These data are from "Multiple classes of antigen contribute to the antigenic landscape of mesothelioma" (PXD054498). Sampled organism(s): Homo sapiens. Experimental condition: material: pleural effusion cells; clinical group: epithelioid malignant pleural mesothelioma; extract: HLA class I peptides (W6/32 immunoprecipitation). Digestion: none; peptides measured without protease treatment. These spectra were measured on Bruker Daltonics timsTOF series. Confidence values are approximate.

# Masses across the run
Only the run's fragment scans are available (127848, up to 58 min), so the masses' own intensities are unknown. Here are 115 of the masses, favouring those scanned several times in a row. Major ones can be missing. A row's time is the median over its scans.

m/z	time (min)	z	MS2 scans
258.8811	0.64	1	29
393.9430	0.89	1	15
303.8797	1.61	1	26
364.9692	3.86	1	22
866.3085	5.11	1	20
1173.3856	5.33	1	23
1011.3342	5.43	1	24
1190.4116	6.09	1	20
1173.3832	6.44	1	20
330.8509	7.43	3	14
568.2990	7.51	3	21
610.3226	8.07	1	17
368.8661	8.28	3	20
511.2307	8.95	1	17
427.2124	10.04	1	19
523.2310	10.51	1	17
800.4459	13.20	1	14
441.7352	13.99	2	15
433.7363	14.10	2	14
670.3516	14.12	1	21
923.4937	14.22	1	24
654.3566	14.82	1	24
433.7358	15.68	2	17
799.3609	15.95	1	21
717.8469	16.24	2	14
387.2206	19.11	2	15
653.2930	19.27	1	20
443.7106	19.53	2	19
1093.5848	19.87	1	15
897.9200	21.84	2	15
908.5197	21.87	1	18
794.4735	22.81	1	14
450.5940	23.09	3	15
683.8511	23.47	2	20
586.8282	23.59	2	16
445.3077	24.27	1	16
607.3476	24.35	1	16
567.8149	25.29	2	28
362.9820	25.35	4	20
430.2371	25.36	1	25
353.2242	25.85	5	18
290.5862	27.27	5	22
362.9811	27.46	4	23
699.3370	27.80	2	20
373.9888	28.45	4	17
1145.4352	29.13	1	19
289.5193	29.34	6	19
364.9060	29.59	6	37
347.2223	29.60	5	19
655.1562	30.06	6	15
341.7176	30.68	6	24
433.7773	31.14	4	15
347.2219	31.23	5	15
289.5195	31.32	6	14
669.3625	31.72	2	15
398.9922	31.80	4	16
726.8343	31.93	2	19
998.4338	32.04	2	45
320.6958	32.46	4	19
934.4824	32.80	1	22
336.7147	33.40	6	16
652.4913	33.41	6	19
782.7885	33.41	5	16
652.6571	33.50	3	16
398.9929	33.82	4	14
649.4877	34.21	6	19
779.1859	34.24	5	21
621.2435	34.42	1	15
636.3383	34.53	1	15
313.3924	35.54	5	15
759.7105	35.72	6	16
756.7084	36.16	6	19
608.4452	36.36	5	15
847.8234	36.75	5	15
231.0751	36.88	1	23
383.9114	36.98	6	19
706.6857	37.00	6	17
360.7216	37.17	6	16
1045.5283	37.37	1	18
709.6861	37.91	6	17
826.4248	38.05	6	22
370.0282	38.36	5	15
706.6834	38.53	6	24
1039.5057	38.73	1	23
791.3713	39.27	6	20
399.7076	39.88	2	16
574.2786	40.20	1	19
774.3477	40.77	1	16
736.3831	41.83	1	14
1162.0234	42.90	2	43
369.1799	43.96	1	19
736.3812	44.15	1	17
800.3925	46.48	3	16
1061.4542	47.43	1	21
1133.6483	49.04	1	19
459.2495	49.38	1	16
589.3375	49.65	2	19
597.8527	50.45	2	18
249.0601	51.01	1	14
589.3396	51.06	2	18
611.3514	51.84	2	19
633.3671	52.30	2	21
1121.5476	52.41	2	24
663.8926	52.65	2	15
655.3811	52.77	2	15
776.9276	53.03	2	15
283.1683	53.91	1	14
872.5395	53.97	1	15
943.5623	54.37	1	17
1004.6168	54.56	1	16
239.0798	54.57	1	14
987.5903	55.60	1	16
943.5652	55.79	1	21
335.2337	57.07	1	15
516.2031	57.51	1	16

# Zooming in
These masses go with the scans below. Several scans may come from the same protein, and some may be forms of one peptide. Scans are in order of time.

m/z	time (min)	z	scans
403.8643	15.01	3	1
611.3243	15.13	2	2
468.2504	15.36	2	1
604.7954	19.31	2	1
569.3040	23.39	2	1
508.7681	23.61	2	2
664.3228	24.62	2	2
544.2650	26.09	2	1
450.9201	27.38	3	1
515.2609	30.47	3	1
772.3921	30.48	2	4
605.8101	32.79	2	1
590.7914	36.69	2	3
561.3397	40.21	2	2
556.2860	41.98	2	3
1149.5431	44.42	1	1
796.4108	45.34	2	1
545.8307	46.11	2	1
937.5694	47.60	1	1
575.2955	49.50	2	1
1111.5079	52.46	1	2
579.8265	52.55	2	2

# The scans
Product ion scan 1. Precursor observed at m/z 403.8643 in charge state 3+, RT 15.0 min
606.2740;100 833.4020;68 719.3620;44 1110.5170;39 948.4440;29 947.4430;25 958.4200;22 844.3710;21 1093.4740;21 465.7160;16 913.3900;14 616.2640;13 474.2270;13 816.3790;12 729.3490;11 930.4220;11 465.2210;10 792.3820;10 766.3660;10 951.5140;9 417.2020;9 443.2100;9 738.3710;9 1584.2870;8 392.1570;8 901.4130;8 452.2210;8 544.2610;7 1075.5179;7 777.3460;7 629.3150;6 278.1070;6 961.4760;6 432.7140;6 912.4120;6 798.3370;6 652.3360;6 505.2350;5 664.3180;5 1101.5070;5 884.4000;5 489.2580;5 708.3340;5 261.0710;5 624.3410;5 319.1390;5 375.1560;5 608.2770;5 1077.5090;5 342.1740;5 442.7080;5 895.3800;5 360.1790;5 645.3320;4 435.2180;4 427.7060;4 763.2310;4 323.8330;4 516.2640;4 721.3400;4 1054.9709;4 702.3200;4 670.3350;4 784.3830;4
Match: VYNNIMRHY
Conf.: 0.99
Fragment assignments: 278.1070 (internal YN); 319.1390 (y2); 342.1740 (internal NNI); 360.1790 (y5(2+)); 392.1570 (internal YNN); 417.2020 (y6(2+)); 465.7160 (y7-NH3(2+)); 474.2270 (y7(2+)); 505.2350 (internal YNNI); 606.2740 (y4); 702.3200 (y5-NH3); 719.3620 (y5); 816.3790 (y6-NH3); 833.4020 (y6); 930.4220 (y7-NH3); 947.4430 (y7); 948.4440 (y7 13C); 1093.4740 (y8-NH3); 1110.5170 (y8)

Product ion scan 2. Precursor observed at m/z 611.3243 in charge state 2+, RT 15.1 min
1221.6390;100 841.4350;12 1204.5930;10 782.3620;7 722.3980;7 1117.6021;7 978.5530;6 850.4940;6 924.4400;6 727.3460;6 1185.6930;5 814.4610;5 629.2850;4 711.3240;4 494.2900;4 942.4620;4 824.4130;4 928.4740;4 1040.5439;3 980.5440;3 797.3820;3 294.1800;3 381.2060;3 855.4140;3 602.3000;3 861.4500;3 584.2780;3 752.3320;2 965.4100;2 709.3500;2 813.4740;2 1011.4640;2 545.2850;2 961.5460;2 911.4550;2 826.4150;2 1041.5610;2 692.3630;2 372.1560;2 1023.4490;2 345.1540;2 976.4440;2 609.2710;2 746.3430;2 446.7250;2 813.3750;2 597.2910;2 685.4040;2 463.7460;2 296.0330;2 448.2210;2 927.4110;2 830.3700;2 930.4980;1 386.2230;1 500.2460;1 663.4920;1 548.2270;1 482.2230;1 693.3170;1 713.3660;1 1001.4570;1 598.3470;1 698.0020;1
Match: NEQKEVISKF
Conf.: 0.99
Fragment assignments: 294.1800 (y2); 372.1560 (b3); 381.2060 (y3); 482.2230 (b4-H2O); 494.2900 (y4); 500.2460 (b4); 545.2850 (y9-H2O(2+)); 602.3000 (prec-H2O(2+)); 629.2850 (b5); 711.3240 (b6-NH3); 722.3980 (y6); 824.4130 (b7-NH3); 841.4350 (b7); 850.4940 (y7); 911.4550 (b8-NH3); 928.4740 (b8); 961.5460 (y8-NH3); 978.5530 (y8); 1221.6390 (prec)

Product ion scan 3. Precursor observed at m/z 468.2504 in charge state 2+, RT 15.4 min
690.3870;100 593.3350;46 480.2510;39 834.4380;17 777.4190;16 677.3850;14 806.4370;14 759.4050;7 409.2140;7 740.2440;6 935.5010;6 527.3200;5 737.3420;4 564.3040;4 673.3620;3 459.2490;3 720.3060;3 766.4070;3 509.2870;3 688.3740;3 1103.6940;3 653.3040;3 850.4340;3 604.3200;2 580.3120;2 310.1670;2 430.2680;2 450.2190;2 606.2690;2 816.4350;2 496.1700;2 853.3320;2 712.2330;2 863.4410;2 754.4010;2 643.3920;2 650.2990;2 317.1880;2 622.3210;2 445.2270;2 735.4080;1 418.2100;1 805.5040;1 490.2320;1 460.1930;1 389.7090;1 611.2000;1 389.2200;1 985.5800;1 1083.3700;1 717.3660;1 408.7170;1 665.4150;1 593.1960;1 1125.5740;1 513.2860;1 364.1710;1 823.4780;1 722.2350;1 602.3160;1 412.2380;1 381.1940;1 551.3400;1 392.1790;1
Match: TGSPLAARY
Conf.: 0.99
Fragment assignments: 408.7170 (y8-H2O(2+)); 409.2140 (y3); 480.2510 (y4); 593.3350 (y5); 673.3620 (y6-NH3); 690.3870 (y6); 759.4050 (y7-H2O); 777.4190 (y7); 816.4350 (y8-H2O); 834.4380 (y8)

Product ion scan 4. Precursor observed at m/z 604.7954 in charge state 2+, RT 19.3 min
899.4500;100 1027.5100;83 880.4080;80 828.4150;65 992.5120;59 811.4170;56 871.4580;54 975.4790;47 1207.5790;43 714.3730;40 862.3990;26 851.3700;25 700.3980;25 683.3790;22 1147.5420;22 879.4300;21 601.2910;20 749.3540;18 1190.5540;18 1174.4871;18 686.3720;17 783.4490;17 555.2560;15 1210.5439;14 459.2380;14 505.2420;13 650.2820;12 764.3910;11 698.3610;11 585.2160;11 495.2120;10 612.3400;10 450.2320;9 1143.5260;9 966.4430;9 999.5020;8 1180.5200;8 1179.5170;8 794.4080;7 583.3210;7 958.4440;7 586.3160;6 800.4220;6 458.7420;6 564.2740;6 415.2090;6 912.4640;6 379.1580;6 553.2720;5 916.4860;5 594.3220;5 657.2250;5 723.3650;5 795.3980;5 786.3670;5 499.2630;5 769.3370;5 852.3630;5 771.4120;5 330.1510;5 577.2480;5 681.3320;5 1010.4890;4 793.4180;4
Match: SELDRINAQY
Conf.: 0.99
Fragment assignments: 450.2320 (b8(2+)); 495.2120 (y4); 499.2630 (internal DRIN); 601.2910 (b5); 686.3720 (a6); 714.3730 (b6); 764.3910 (y6); 800.4220 (a7); 828.4150 (b7); 862.3990 (y7-NH3); 871.4580 (a8); 879.4300 (y7); 899.4500 (b8); 975.4790 (y8-NH3); 992.5120 (y8); 999.5020 (a9); 1010.4890 (b9-NH3); 1027.5100 (b9)

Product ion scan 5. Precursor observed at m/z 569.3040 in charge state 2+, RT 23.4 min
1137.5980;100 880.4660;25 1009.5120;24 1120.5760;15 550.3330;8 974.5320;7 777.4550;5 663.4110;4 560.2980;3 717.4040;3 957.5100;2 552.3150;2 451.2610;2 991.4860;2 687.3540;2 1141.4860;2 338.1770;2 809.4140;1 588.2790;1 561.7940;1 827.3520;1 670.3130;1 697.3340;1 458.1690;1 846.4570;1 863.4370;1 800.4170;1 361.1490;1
Match: KECNIVIRY
Conf.: 0.99
Fragment assignments: 338.1770 (y2); 361.1490 (b3); 451.2610 (y3); 458.1690 (b4-NH3); 550.3330 (y4); 560.2980 (prec-H2O(2+)); 588.2790 (b5); 663.4110 (y5); 670.3130 (b6-NH3); 687.3540 (b6); 777.4550 (y6); 800.4170 (b7); 863.4370 (y7-NH3); 880.4660 (y7); 991.4860 (y8-H2O); 1009.5120 (y8); 1137.5980 (prec)

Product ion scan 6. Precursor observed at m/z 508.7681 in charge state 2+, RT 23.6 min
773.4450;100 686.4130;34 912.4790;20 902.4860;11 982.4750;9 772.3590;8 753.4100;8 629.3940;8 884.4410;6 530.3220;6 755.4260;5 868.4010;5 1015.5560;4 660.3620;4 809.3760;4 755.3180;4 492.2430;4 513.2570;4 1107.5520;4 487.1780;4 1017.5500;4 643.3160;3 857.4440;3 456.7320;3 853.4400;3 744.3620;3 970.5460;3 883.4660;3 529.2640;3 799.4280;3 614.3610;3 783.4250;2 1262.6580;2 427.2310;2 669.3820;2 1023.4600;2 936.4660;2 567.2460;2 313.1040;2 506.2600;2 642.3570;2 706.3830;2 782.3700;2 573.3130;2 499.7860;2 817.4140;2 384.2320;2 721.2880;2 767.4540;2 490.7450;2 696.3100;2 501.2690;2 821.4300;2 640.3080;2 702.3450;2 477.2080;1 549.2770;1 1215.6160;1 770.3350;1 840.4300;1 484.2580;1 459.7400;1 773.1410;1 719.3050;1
Match: NESGVRELL
Conf.: 0.99
Fragment assignments: 530.3220 (y4); 629.3940 (y5); 643.3160 (b6); 669.3820 (y6-NH3); 686.4130 (y6); 744.3620 (a7); 755.3180 (b7-NH3); 755.4260 (y7-H2O); 772.3590 (b7); 773.4450 (y7); 868.4010 (b8-NH3); 902.4860 (y8)

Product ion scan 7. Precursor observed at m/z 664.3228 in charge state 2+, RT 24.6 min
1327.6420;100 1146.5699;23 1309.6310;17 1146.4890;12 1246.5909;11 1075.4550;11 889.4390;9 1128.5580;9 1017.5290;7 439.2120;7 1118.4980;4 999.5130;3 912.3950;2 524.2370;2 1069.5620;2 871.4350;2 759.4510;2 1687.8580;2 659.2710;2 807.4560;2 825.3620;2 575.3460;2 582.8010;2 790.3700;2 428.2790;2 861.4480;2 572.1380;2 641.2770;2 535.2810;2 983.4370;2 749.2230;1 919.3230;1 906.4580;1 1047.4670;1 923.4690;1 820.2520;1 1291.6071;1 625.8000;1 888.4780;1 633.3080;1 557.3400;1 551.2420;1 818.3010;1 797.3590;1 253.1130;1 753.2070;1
Match: EEFDRLVKEY
Conf.: 0.99
Fragment assignments: 439.2120 (y3); 535.2810 (y8(2+)); 659.2710 (b5-H2O); 790.3700 (b6); 807.4560 (y6); 861.4480 (a7); 871.4350 (b7-H2O); 889.4390 (b7); 999.5130 (b8-H2O); 1017.5290 (b8); 1069.5620 (y8); 1128.5580 (b9-H2O); 1146.5699 (b9); 1327.6420 (prec)

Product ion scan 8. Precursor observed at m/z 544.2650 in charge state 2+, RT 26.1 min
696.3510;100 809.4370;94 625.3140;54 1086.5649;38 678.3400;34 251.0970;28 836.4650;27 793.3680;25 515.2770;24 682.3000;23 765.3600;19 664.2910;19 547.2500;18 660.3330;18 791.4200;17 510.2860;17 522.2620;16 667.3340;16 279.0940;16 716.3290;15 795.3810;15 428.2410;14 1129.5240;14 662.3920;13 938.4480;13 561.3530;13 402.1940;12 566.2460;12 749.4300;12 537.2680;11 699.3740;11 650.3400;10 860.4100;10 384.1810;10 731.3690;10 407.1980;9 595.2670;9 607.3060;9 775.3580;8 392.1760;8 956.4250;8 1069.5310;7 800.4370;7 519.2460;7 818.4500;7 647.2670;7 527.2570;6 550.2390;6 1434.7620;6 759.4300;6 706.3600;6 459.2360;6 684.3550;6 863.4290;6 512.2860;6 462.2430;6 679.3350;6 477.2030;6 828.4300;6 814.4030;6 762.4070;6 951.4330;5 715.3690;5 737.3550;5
Match: DYLADKSYI
Conf.: 0.99
Fragment assignments: 251.0970 (a2); 279.0940 (b2); 392.1760 (b3); 402.1940 (internal ADKS); 428.2410 (internal LADK); 510.2860 (y4); 607.3060 (y5-H2O); 625.3140 (y5); 678.3400 (y6-H2O); 679.3350 (y6-NH3); 696.3510 (y6); 775.3580 (b7-H2O); 791.4200 (y7-H2O); 793.3680 (b7); 809.4370 (y7); 956.4250 (b8)

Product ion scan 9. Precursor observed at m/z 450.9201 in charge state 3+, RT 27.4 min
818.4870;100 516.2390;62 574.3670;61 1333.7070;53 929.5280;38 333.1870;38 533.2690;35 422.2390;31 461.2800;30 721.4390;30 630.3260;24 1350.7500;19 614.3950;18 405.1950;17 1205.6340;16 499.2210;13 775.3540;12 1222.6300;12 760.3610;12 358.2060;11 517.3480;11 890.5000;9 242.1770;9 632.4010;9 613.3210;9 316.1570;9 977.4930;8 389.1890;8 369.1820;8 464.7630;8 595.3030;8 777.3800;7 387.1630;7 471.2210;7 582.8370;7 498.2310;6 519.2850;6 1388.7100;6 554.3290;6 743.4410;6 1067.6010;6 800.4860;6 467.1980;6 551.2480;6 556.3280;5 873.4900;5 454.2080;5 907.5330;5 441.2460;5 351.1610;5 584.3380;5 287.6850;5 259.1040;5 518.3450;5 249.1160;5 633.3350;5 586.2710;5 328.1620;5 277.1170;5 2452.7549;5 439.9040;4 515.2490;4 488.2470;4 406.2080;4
Match: KEFQPFLKKW
Conf.: 0.99
Fragment assignments: 249.1160 (internal EF-CO); 259.1040 (internal EF-H2O); 277.1170 (internal EF); 287.6850 (y4(2+)); 316.1570 (y2-NH3); 333.1870 (y2); 358.2060 (internal PFL); 389.1890 (b6(2+)); 405.1950 (b3); 461.2800 (y3); 515.2490 (b4-H2O); 516.2390 (b4-NH3); 517.3480 (internal FLKK); 518.3450 (internal FLKK 13C); 533.2690 (b4); 574.3670 (y4); 614.3950 (internal PFLKK); 630.3260 (b5); 721.4390 (y5); 760.3610 (b6-NH3); 777.3800 (b6); 818.4870 (y6); 929.5280 (y7-NH3); 1205.6340 (y9-NH3); 1222.6300 (y9); 1350.7500 (prec)

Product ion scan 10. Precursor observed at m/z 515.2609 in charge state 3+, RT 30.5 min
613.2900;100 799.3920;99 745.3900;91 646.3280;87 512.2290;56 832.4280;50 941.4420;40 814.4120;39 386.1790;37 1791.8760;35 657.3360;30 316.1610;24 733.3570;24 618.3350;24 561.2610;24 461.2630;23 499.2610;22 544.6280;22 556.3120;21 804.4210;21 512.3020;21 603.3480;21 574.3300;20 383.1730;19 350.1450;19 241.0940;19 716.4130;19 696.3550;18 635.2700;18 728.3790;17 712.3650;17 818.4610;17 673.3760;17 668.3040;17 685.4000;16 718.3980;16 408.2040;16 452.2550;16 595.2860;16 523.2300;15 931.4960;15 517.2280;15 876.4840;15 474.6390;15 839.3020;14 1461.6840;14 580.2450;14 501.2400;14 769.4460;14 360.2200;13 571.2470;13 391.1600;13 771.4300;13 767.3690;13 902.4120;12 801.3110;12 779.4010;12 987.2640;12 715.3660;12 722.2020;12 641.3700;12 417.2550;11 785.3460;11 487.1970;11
Match: NDRIFVSVTNEHL
Conf.: 0.99
Fragment assignments: 386.1790 (b3); 408.2040 (b7-NH3(2+)); 417.2550 (internal RIF); 499.2610 (b4); 595.2860 (y5-H2O); 613.2900 (y5); 618.3350 (a5); 646.3280 (b5); 712.3650 (y6); 715.3660 (y12(2+)); 728.3790 (b6-NH3); 745.3900 (b6); 799.3920 (y7); 814.4120 (b7-H2O); 832.4280 (b7); 931.4960 (b8)

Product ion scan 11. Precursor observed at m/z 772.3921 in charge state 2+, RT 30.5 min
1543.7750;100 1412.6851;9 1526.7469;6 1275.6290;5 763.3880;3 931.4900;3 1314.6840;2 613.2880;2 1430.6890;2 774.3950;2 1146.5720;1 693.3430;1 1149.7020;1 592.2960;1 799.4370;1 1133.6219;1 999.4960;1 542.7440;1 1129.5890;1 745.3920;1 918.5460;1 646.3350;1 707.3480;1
Same neutral mass as scan 10, at another charge and at about the same time. The peaks in common include that scan's b5, b6, b8 and y5.
Match: NDRIFVSVTNEHL
Conf.: 0.99
Fragment assignments: 613.2880 (y5); 646.3350 (b5); 745.3920 (b6); 763.3880 (prec-H2O(2+)); 931.4900 (b8); 1129.5890 (b10-NH3); 1146.5720 (b10); 1275.6290 (b11); 1314.6840 (y11); 1412.6851 (b12); 1543.7750 (prec)

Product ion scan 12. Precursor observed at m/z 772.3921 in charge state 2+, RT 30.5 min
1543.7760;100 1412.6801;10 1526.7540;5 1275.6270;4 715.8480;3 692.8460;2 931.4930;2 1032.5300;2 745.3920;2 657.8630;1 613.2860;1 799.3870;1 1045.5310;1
The same precursor as scan 11 and at about the same time. The peaks in common include that scan's b6, b8, b11, b12 and y5.
Match: NDRIFVSVTNEHL
Conf.: 0.99
Fragment assignments: 613.2860 (y5); 657.8630 (y11(2+)); 745.3920 (b6); 799.3870 (y7); 931.4930 (b8); 1032.5300 (b9); 1045.5310 (y9); 1275.6270 (b11); 1412.6801 (b12); 1543.7760 (prec)

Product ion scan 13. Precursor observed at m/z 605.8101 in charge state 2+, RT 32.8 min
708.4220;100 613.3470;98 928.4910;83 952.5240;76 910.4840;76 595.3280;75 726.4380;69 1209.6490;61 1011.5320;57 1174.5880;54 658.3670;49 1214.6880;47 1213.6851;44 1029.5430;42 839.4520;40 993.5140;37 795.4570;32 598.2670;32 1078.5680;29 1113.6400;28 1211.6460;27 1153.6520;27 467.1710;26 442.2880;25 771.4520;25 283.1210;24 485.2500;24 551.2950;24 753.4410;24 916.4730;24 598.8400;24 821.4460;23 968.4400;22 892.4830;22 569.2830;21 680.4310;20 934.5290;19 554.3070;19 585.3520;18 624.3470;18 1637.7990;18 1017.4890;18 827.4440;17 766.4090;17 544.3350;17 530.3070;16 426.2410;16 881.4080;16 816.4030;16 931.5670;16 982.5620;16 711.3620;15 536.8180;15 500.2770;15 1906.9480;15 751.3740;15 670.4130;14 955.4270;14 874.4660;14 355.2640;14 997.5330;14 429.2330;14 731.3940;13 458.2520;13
Match: EELKILSDTY
Conf.: 0.99
Fragment assignments: 283.1210 (y2); 355.2640 (internal LKI); 429.2330 (internal ILSD); 467.1710 (y4-H2O); 500.2770 (b4); 585.3520 (a5); 595.3280 (b5-H2O); 598.2670 (y5); 613.3470 (b5); 708.4220 (b6-H2O); 711.3620 (y6); 726.4380 (b6); 795.4570 (b7-H2O); 821.4460 (y7-H2O); 839.4520 (y7); 910.4840 (b8-H2O); 928.4910 (b8); 934.5290 (y8-H2O); 952.5240 (y8); 1011.5320 (b9-H2O); 1029.5430 (b9)

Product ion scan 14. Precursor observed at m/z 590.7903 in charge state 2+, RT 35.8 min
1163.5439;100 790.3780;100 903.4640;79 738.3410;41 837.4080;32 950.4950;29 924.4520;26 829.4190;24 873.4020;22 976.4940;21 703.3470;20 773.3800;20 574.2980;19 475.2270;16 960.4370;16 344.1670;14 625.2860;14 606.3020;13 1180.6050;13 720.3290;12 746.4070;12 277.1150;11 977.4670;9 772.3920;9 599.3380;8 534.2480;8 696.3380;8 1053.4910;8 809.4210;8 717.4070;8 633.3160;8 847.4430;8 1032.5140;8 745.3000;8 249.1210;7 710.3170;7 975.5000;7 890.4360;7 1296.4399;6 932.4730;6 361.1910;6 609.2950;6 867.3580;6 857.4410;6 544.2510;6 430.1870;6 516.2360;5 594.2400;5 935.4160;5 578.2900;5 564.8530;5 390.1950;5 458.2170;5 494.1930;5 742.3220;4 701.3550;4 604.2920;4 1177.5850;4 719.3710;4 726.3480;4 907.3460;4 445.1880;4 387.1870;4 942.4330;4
Match: TELVEKEFW
Conf.: 0.99
Fragment assignments: 609.2950 (y4); 720.3290 (y5-H2O); 738.3410 (y5); 829.4190 (b7); 837.4080 (y6); 932.4730 (y7-H2O); 950.4950 (y7); 976.4940 (b8)
Probably co-isolated: FEISEVNRW (2+, m/z 590.29): 277.1150 (b2); 361.1910 (y2); 390.1950 (b3); 574.2980 (y4); 703.3470 (y5); 790.3780 (y6); 903.4640 (y7); 1032.5140 (y8)

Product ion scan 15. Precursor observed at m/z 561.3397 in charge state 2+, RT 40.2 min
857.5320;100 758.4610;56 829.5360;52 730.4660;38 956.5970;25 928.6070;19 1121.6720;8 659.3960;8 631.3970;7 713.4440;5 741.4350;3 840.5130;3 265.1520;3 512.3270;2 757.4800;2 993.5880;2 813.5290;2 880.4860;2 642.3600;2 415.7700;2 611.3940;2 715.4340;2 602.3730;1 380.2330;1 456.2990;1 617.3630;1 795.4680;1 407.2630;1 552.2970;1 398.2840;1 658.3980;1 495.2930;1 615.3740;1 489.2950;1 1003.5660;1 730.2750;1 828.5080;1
Match: KIRNFVVVF
Conf.: 0.99
Fragment assignments: 265.1520 (y2); 398.2840 (b3); 495.2930 (b4-NH3); 512.3270 (b4); 631.3970 (a5); 642.3600 (b5-NH3); 659.3960 (b5); 730.4660 (a6); 741.4350 (b6-NH3); 758.4610 (b6); 829.5360 (a7); 840.5130 (b7-NH3); 857.5320 (b7); 880.4860 (y7); 928.6070 (a8); 956.5970 (b8); 993.5880 (y8); 1121.6720 (prec)

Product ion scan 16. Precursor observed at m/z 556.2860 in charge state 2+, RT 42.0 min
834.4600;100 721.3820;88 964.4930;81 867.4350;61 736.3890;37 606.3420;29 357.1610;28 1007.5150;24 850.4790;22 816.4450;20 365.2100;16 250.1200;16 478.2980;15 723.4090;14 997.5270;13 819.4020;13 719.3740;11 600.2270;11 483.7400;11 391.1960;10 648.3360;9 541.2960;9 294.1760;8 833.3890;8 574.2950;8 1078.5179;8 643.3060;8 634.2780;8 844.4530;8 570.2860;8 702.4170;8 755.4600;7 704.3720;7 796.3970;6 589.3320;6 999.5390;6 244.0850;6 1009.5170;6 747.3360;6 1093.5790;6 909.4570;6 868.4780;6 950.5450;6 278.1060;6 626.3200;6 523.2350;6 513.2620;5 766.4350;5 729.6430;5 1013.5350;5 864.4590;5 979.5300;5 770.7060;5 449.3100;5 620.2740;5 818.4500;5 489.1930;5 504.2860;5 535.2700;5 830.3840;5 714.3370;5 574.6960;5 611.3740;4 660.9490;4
Match: NYLDQIAKF
Conf.: 0.99
Fragment assignments: 250.1200 (a2); 278.1060 (b2); 294.1760 (y2); 365.2100 (y3); 391.1960 (b3); 478.2980 (y4); 489.1930 (b4-NH3); 589.3320 (y5-NH3); 606.3420 (y5); 634.2780 (b5); 704.3720 (y6-NH3); 719.3740 (a6); 721.3820 (y6); 747.3360 (b6); 816.4450 (y7-H2O); 834.4600 (y7); 979.5300 (y8-H2O); 997.5270 (y8)

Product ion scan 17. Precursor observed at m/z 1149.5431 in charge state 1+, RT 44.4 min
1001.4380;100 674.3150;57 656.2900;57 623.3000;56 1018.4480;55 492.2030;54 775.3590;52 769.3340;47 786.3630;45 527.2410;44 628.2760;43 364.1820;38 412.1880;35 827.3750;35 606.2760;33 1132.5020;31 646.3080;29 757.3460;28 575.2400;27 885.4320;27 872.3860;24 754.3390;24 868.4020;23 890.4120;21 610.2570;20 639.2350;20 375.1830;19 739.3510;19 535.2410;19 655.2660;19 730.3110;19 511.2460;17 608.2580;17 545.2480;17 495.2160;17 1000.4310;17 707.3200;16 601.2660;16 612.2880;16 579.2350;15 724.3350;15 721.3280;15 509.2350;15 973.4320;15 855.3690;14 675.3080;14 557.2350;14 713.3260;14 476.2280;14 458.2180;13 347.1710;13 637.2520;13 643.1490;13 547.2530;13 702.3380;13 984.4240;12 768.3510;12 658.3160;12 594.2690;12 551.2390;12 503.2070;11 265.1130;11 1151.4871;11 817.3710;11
Match: TYVYFTNEL
Conf.: 0.99
Fragment assignments: 265.1130 (b2); 364.1820 (b3); 375.1830 (y3); 412.1880 (internal YFT); 458.2180 (y4-H2O); 476.2280 (y4); 492.2030 (internal FTNE); 509.2350 (b4-H2O); 511.2460 (internal VYFT); 527.2410 (b4); 606.2760 (y5-NH3); 623.3000 (y5); 646.3080 (a5); 656.2900 (b5-H2O); 674.3150 (b5); 675.3080 (b5 13C); 757.3460 (b6-H2O); 768.3510 (y6-H2O); 769.3340 (y6-NH3); 775.3590 (b6); 786.3630 (y6); 868.4020 (y7-NH3); 872.3860 (b7-NH3); 885.4320 (y7); 1000.4310 (b8-H2O); 1001.4380 (b8-NH3); 1018.4480 (b8); 1132.5020 (prec-NH3)

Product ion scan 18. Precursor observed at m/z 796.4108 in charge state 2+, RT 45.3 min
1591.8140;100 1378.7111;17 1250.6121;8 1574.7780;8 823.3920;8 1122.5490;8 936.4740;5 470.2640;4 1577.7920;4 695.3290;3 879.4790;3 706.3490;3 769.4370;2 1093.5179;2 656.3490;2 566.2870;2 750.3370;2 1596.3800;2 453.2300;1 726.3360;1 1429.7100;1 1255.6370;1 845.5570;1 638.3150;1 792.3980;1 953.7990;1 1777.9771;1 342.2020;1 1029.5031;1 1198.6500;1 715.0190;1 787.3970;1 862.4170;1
Match: NVKQWLQEIDRY
Conf.: 0.99
Fragment assignments: 342.2020 (b3); 453.2300 (b4-NH3); 470.2640 (b4); 566.2870 (y4); 656.3490 (b5); 695.3290 (y5); 769.4370 (b6); 787.3970 (prec-H2O(2+)); 823.3920 (y6); 879.4790 (b7-H2O); 936.4740 (y7); 1122.5490 (y8); 1250.6121 (y9); 1378.7111 (y10); 1591.8140 (prec)

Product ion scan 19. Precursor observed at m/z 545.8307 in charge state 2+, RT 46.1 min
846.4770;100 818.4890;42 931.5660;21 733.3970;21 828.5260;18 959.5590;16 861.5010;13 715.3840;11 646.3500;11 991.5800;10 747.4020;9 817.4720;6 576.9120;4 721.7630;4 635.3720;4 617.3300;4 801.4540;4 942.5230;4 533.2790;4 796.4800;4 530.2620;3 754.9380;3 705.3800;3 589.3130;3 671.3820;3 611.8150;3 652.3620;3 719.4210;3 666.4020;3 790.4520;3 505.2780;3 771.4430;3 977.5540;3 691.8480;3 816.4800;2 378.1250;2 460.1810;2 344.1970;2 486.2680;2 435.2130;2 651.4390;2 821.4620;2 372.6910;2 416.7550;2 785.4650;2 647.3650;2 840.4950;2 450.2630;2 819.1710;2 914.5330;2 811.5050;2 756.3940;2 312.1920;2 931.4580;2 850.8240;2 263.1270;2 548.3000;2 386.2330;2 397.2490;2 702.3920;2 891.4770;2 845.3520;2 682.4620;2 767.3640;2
Match: VYNRLSLLL
Conf.: 0.99
Fragment assignments: 505.2780 (a4); 533.2790 (b4); 715.3840 (b6-H2O); 733.3970 (b6); 811.5050 (y7-NH3); 818.4890 (a7); 828.5260 (y7); 846.4770 (b7); 931.5660 (a8); 942.5230 (b8-NH3); 959.5590 (b8); 991.5800 (y8)

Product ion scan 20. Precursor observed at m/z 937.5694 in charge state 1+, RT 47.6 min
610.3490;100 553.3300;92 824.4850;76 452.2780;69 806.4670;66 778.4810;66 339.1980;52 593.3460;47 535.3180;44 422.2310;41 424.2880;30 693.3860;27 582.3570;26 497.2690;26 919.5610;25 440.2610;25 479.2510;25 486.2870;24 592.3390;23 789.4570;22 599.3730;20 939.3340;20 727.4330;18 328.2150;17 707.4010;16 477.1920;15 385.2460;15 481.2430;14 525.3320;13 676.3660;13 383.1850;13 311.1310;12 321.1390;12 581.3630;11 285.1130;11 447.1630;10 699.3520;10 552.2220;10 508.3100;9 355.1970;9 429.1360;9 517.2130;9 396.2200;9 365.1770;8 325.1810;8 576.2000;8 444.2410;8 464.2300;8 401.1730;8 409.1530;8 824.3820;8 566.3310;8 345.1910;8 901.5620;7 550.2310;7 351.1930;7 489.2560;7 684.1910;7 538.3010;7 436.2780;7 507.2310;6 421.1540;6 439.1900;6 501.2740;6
Match: LPQLTGPVL
Conf.: 0.99
Fragment assignments: 328.2150 (y3); 339.1980 (b3); 355.1970 (internal TGPV); 385.2460 (y4); 424.2880 (a4); 452.2780 (b4); 486.2870 (y5); 497.2690 (internal PQLTG); 525.3320 (a5); 535.3180 (b5-H2O); 553.3300 (b5); 581.3630 (y6-H2O); 582.3570 (a6); 592.3390 (b6-H2O); 599.3730 (y6); 610.3490 (b6); 707.4010 (b7); 727.4330 (y7); 778.4810 (a8); 789.4570 (b8-NH3); 806.4670 (b8); 824.4850 (y8); 919.5610 (prec-H2O)

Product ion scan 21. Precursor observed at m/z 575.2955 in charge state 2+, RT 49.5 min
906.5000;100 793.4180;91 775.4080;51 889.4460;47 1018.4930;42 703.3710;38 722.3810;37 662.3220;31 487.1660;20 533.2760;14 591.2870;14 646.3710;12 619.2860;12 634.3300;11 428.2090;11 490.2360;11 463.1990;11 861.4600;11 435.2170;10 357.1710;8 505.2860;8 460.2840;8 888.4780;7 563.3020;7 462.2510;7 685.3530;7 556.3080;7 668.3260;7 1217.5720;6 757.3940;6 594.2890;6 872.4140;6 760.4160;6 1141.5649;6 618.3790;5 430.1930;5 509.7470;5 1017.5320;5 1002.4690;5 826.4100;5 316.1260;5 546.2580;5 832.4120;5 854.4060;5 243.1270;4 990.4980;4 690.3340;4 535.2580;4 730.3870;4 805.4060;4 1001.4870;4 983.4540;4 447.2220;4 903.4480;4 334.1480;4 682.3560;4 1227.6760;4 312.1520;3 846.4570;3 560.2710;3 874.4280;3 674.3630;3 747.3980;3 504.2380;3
Match: DQLAKFWEL
Conf.: 0.50
Close rivals: DQIAKFWEI 0.50
The I/L forms fit the peaks equally well.
Fragment assignments for the leading candidate: 243.1270 (y2-H2O); 316.1260 (internal WE); 334.1480 (internal FW); 357.1710 (b3); 428.2090 (b4); 447.2220 (y3); 460.2840 (internal LAKF); 462.2510 (internal KFW); 463.1990 (internal FWE); 509.7470 (b8(2+)); 533.2760 (internal AKFW); 556.3080 (b5); 591.2870 (internal KFWE); 594.2890 (y4); 685.3530 (b6-H2O); 703.3710 (b6); 722.3810 (y5); 775.4080 (y6-H2O); 793.4180 (y6); 861.4600 (a7); 872.4140 (b7-NH3); 888.4780 (y7-H2O); 889.4460 (b7); 906.5000 (y7); 990.4980 (a8); 1017.5320 (y8-NH3); 1018.4930 (b8)

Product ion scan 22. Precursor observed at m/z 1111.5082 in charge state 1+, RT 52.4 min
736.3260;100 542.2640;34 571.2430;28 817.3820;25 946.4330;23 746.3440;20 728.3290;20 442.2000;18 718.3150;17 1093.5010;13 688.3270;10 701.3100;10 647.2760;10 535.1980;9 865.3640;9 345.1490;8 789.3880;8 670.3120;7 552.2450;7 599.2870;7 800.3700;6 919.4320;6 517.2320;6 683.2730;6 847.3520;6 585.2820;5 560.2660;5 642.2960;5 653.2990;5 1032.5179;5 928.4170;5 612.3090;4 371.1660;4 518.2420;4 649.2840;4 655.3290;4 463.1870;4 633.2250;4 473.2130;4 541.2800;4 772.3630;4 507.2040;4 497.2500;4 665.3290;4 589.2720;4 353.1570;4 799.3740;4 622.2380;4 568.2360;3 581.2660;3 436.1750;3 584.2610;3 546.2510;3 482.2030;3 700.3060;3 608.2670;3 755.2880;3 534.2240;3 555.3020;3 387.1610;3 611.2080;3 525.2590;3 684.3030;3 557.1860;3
Match: VFEPSWAEF
Conf.: 0.99
Fragment assignments: 345.1490 (internal SWA); 353.1570 (internal PSW-H2O); 371.1660 (internal PSW); 387.1610 (internal WAE); 442.2000 (internal PSWA); 534.2240 (y4-H2O); 542.2640 (b5-H2O); 552.2450 (y4); 560.2660 (b5); 571.2430 (internal PSWAE); 718.3150 (y6-H2O); 728.3290 (b6-H2O); 736.3260 (y6); 746.3440 (b6); 789.3880 (a7); 799.3740 (b7-H2O); 817.3820 (b7); 847.3520 (y7-H2O); 865.3640 (y7); 928.4170 (b8-H2O); 946.4330 (b8); 1093.5010 (prec-H2O)

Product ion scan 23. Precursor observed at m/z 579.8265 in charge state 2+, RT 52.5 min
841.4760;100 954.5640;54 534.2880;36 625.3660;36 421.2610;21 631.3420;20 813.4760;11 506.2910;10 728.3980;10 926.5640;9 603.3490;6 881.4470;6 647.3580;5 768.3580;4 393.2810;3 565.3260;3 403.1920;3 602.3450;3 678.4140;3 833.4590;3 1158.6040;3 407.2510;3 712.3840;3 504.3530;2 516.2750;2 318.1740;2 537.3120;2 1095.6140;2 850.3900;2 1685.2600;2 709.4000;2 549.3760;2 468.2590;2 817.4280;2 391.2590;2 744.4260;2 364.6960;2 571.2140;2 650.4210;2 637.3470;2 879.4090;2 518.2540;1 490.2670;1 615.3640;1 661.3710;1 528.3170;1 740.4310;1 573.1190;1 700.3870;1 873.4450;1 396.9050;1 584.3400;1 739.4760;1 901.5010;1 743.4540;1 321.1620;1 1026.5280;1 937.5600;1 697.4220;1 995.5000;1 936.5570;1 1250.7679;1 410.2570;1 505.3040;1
Match: KEYIPPLIW
Conf.: 0.99
Fragment assignments: 318.1740 (y2); 364.6960 (b6(2+)); 403.1920 (b3-H2O); 506.2910 (a4); 516.2750 (b4-H2O); 528.3170 (y4); 534.2880 (b4); 603.3490 (a5); 625.3660 (y5); 631.3420 (b5); 728.3980 (b6); 813.4760 (a7); 841.4760 (b7); 901.5010 (y7); 926.5640 (a8); 936.5570 (b8-H2O); 937.5600 (b8-NH3); 954.5640 (b8)

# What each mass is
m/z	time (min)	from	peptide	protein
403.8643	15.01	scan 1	VYNNIMRHY	IFIH1
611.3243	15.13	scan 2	NEQKEVISKF	IFIH1
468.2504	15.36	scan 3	TGSPLAARY	IFIH1
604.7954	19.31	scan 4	SELDRINAQY	HAUS4
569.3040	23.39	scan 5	KECNIVIRY	IFIH1
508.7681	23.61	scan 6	NESGVRELL	IFIH1
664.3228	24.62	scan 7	EEFDRLVKEY	HAUS4
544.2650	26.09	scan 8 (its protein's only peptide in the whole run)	DYLADKSYI	EEF1B2 (rests on one peptide)
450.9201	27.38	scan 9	KEFQPFLKKW	IFIH1
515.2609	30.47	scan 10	NDRIFVSVTNEHL	TNFSF10
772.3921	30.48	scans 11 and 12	NDRIFVSVTNEHL	TNFSF10
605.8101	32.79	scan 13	EELKILSDTY	HAUS4
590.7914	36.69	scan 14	TELVEKEFW	KDM5C (or a close relative)
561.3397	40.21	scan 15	KIRNFVVVF	IFIH1
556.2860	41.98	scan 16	NYLDQIAKF	KDM5C (or a close relative)
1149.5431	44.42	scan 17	TYVYFTNEL	TNFSF10
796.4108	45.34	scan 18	NVKQWLQEIDRY	RAB1A (or a close relative)
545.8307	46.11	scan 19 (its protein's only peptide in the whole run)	VYNRLSLLL	ATG13 (rests on one peptide)
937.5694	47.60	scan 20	LPQLTGPVL	KDM5C (or a close relative)
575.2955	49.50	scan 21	DQLAKFWEL (I or L uncertain)	KDM5C (or a close relative)
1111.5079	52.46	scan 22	VFEPSWAEF	KDM5C (or a close relative)
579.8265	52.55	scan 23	KEYIPPLIW	ABHD2

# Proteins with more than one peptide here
- Scans 1, 2, 3, 5, 6, 9 and 15: 7 peptides of Interferon-induced helicase C domain-containing protein 1 (IFIH1, Q9BYX4). These scans cover residues 86-94, 160-168, 375-384, 453-461, 769-778, 799-807 and 983-991 of its 1025 residues.
- Scans 4, 7 and 13: 3 peptides of HAUS augmin-like complex subunit 4 (HAUS4, Q9H6D7). These scans cover residues 258-267, 282-291 and 332-341 of its 363 residues.
- Scans 10, 11, 12 and 17: 2 peptides of Tumor necrosis factor ligand superfamily member 10 (TNFSF10, P50591). These scans cover residues 34-42 and 253-265 of its 281 residues.
- Scans 14, 16, 20, 21 and 22: 5 peptides of Lysine-specific demethylase 5C (KDM5C, P41229). These scans cover residues 16-24, 84-95, 418-426 and 1381-1389 of its 1560 residues. Each could also come from a close relative.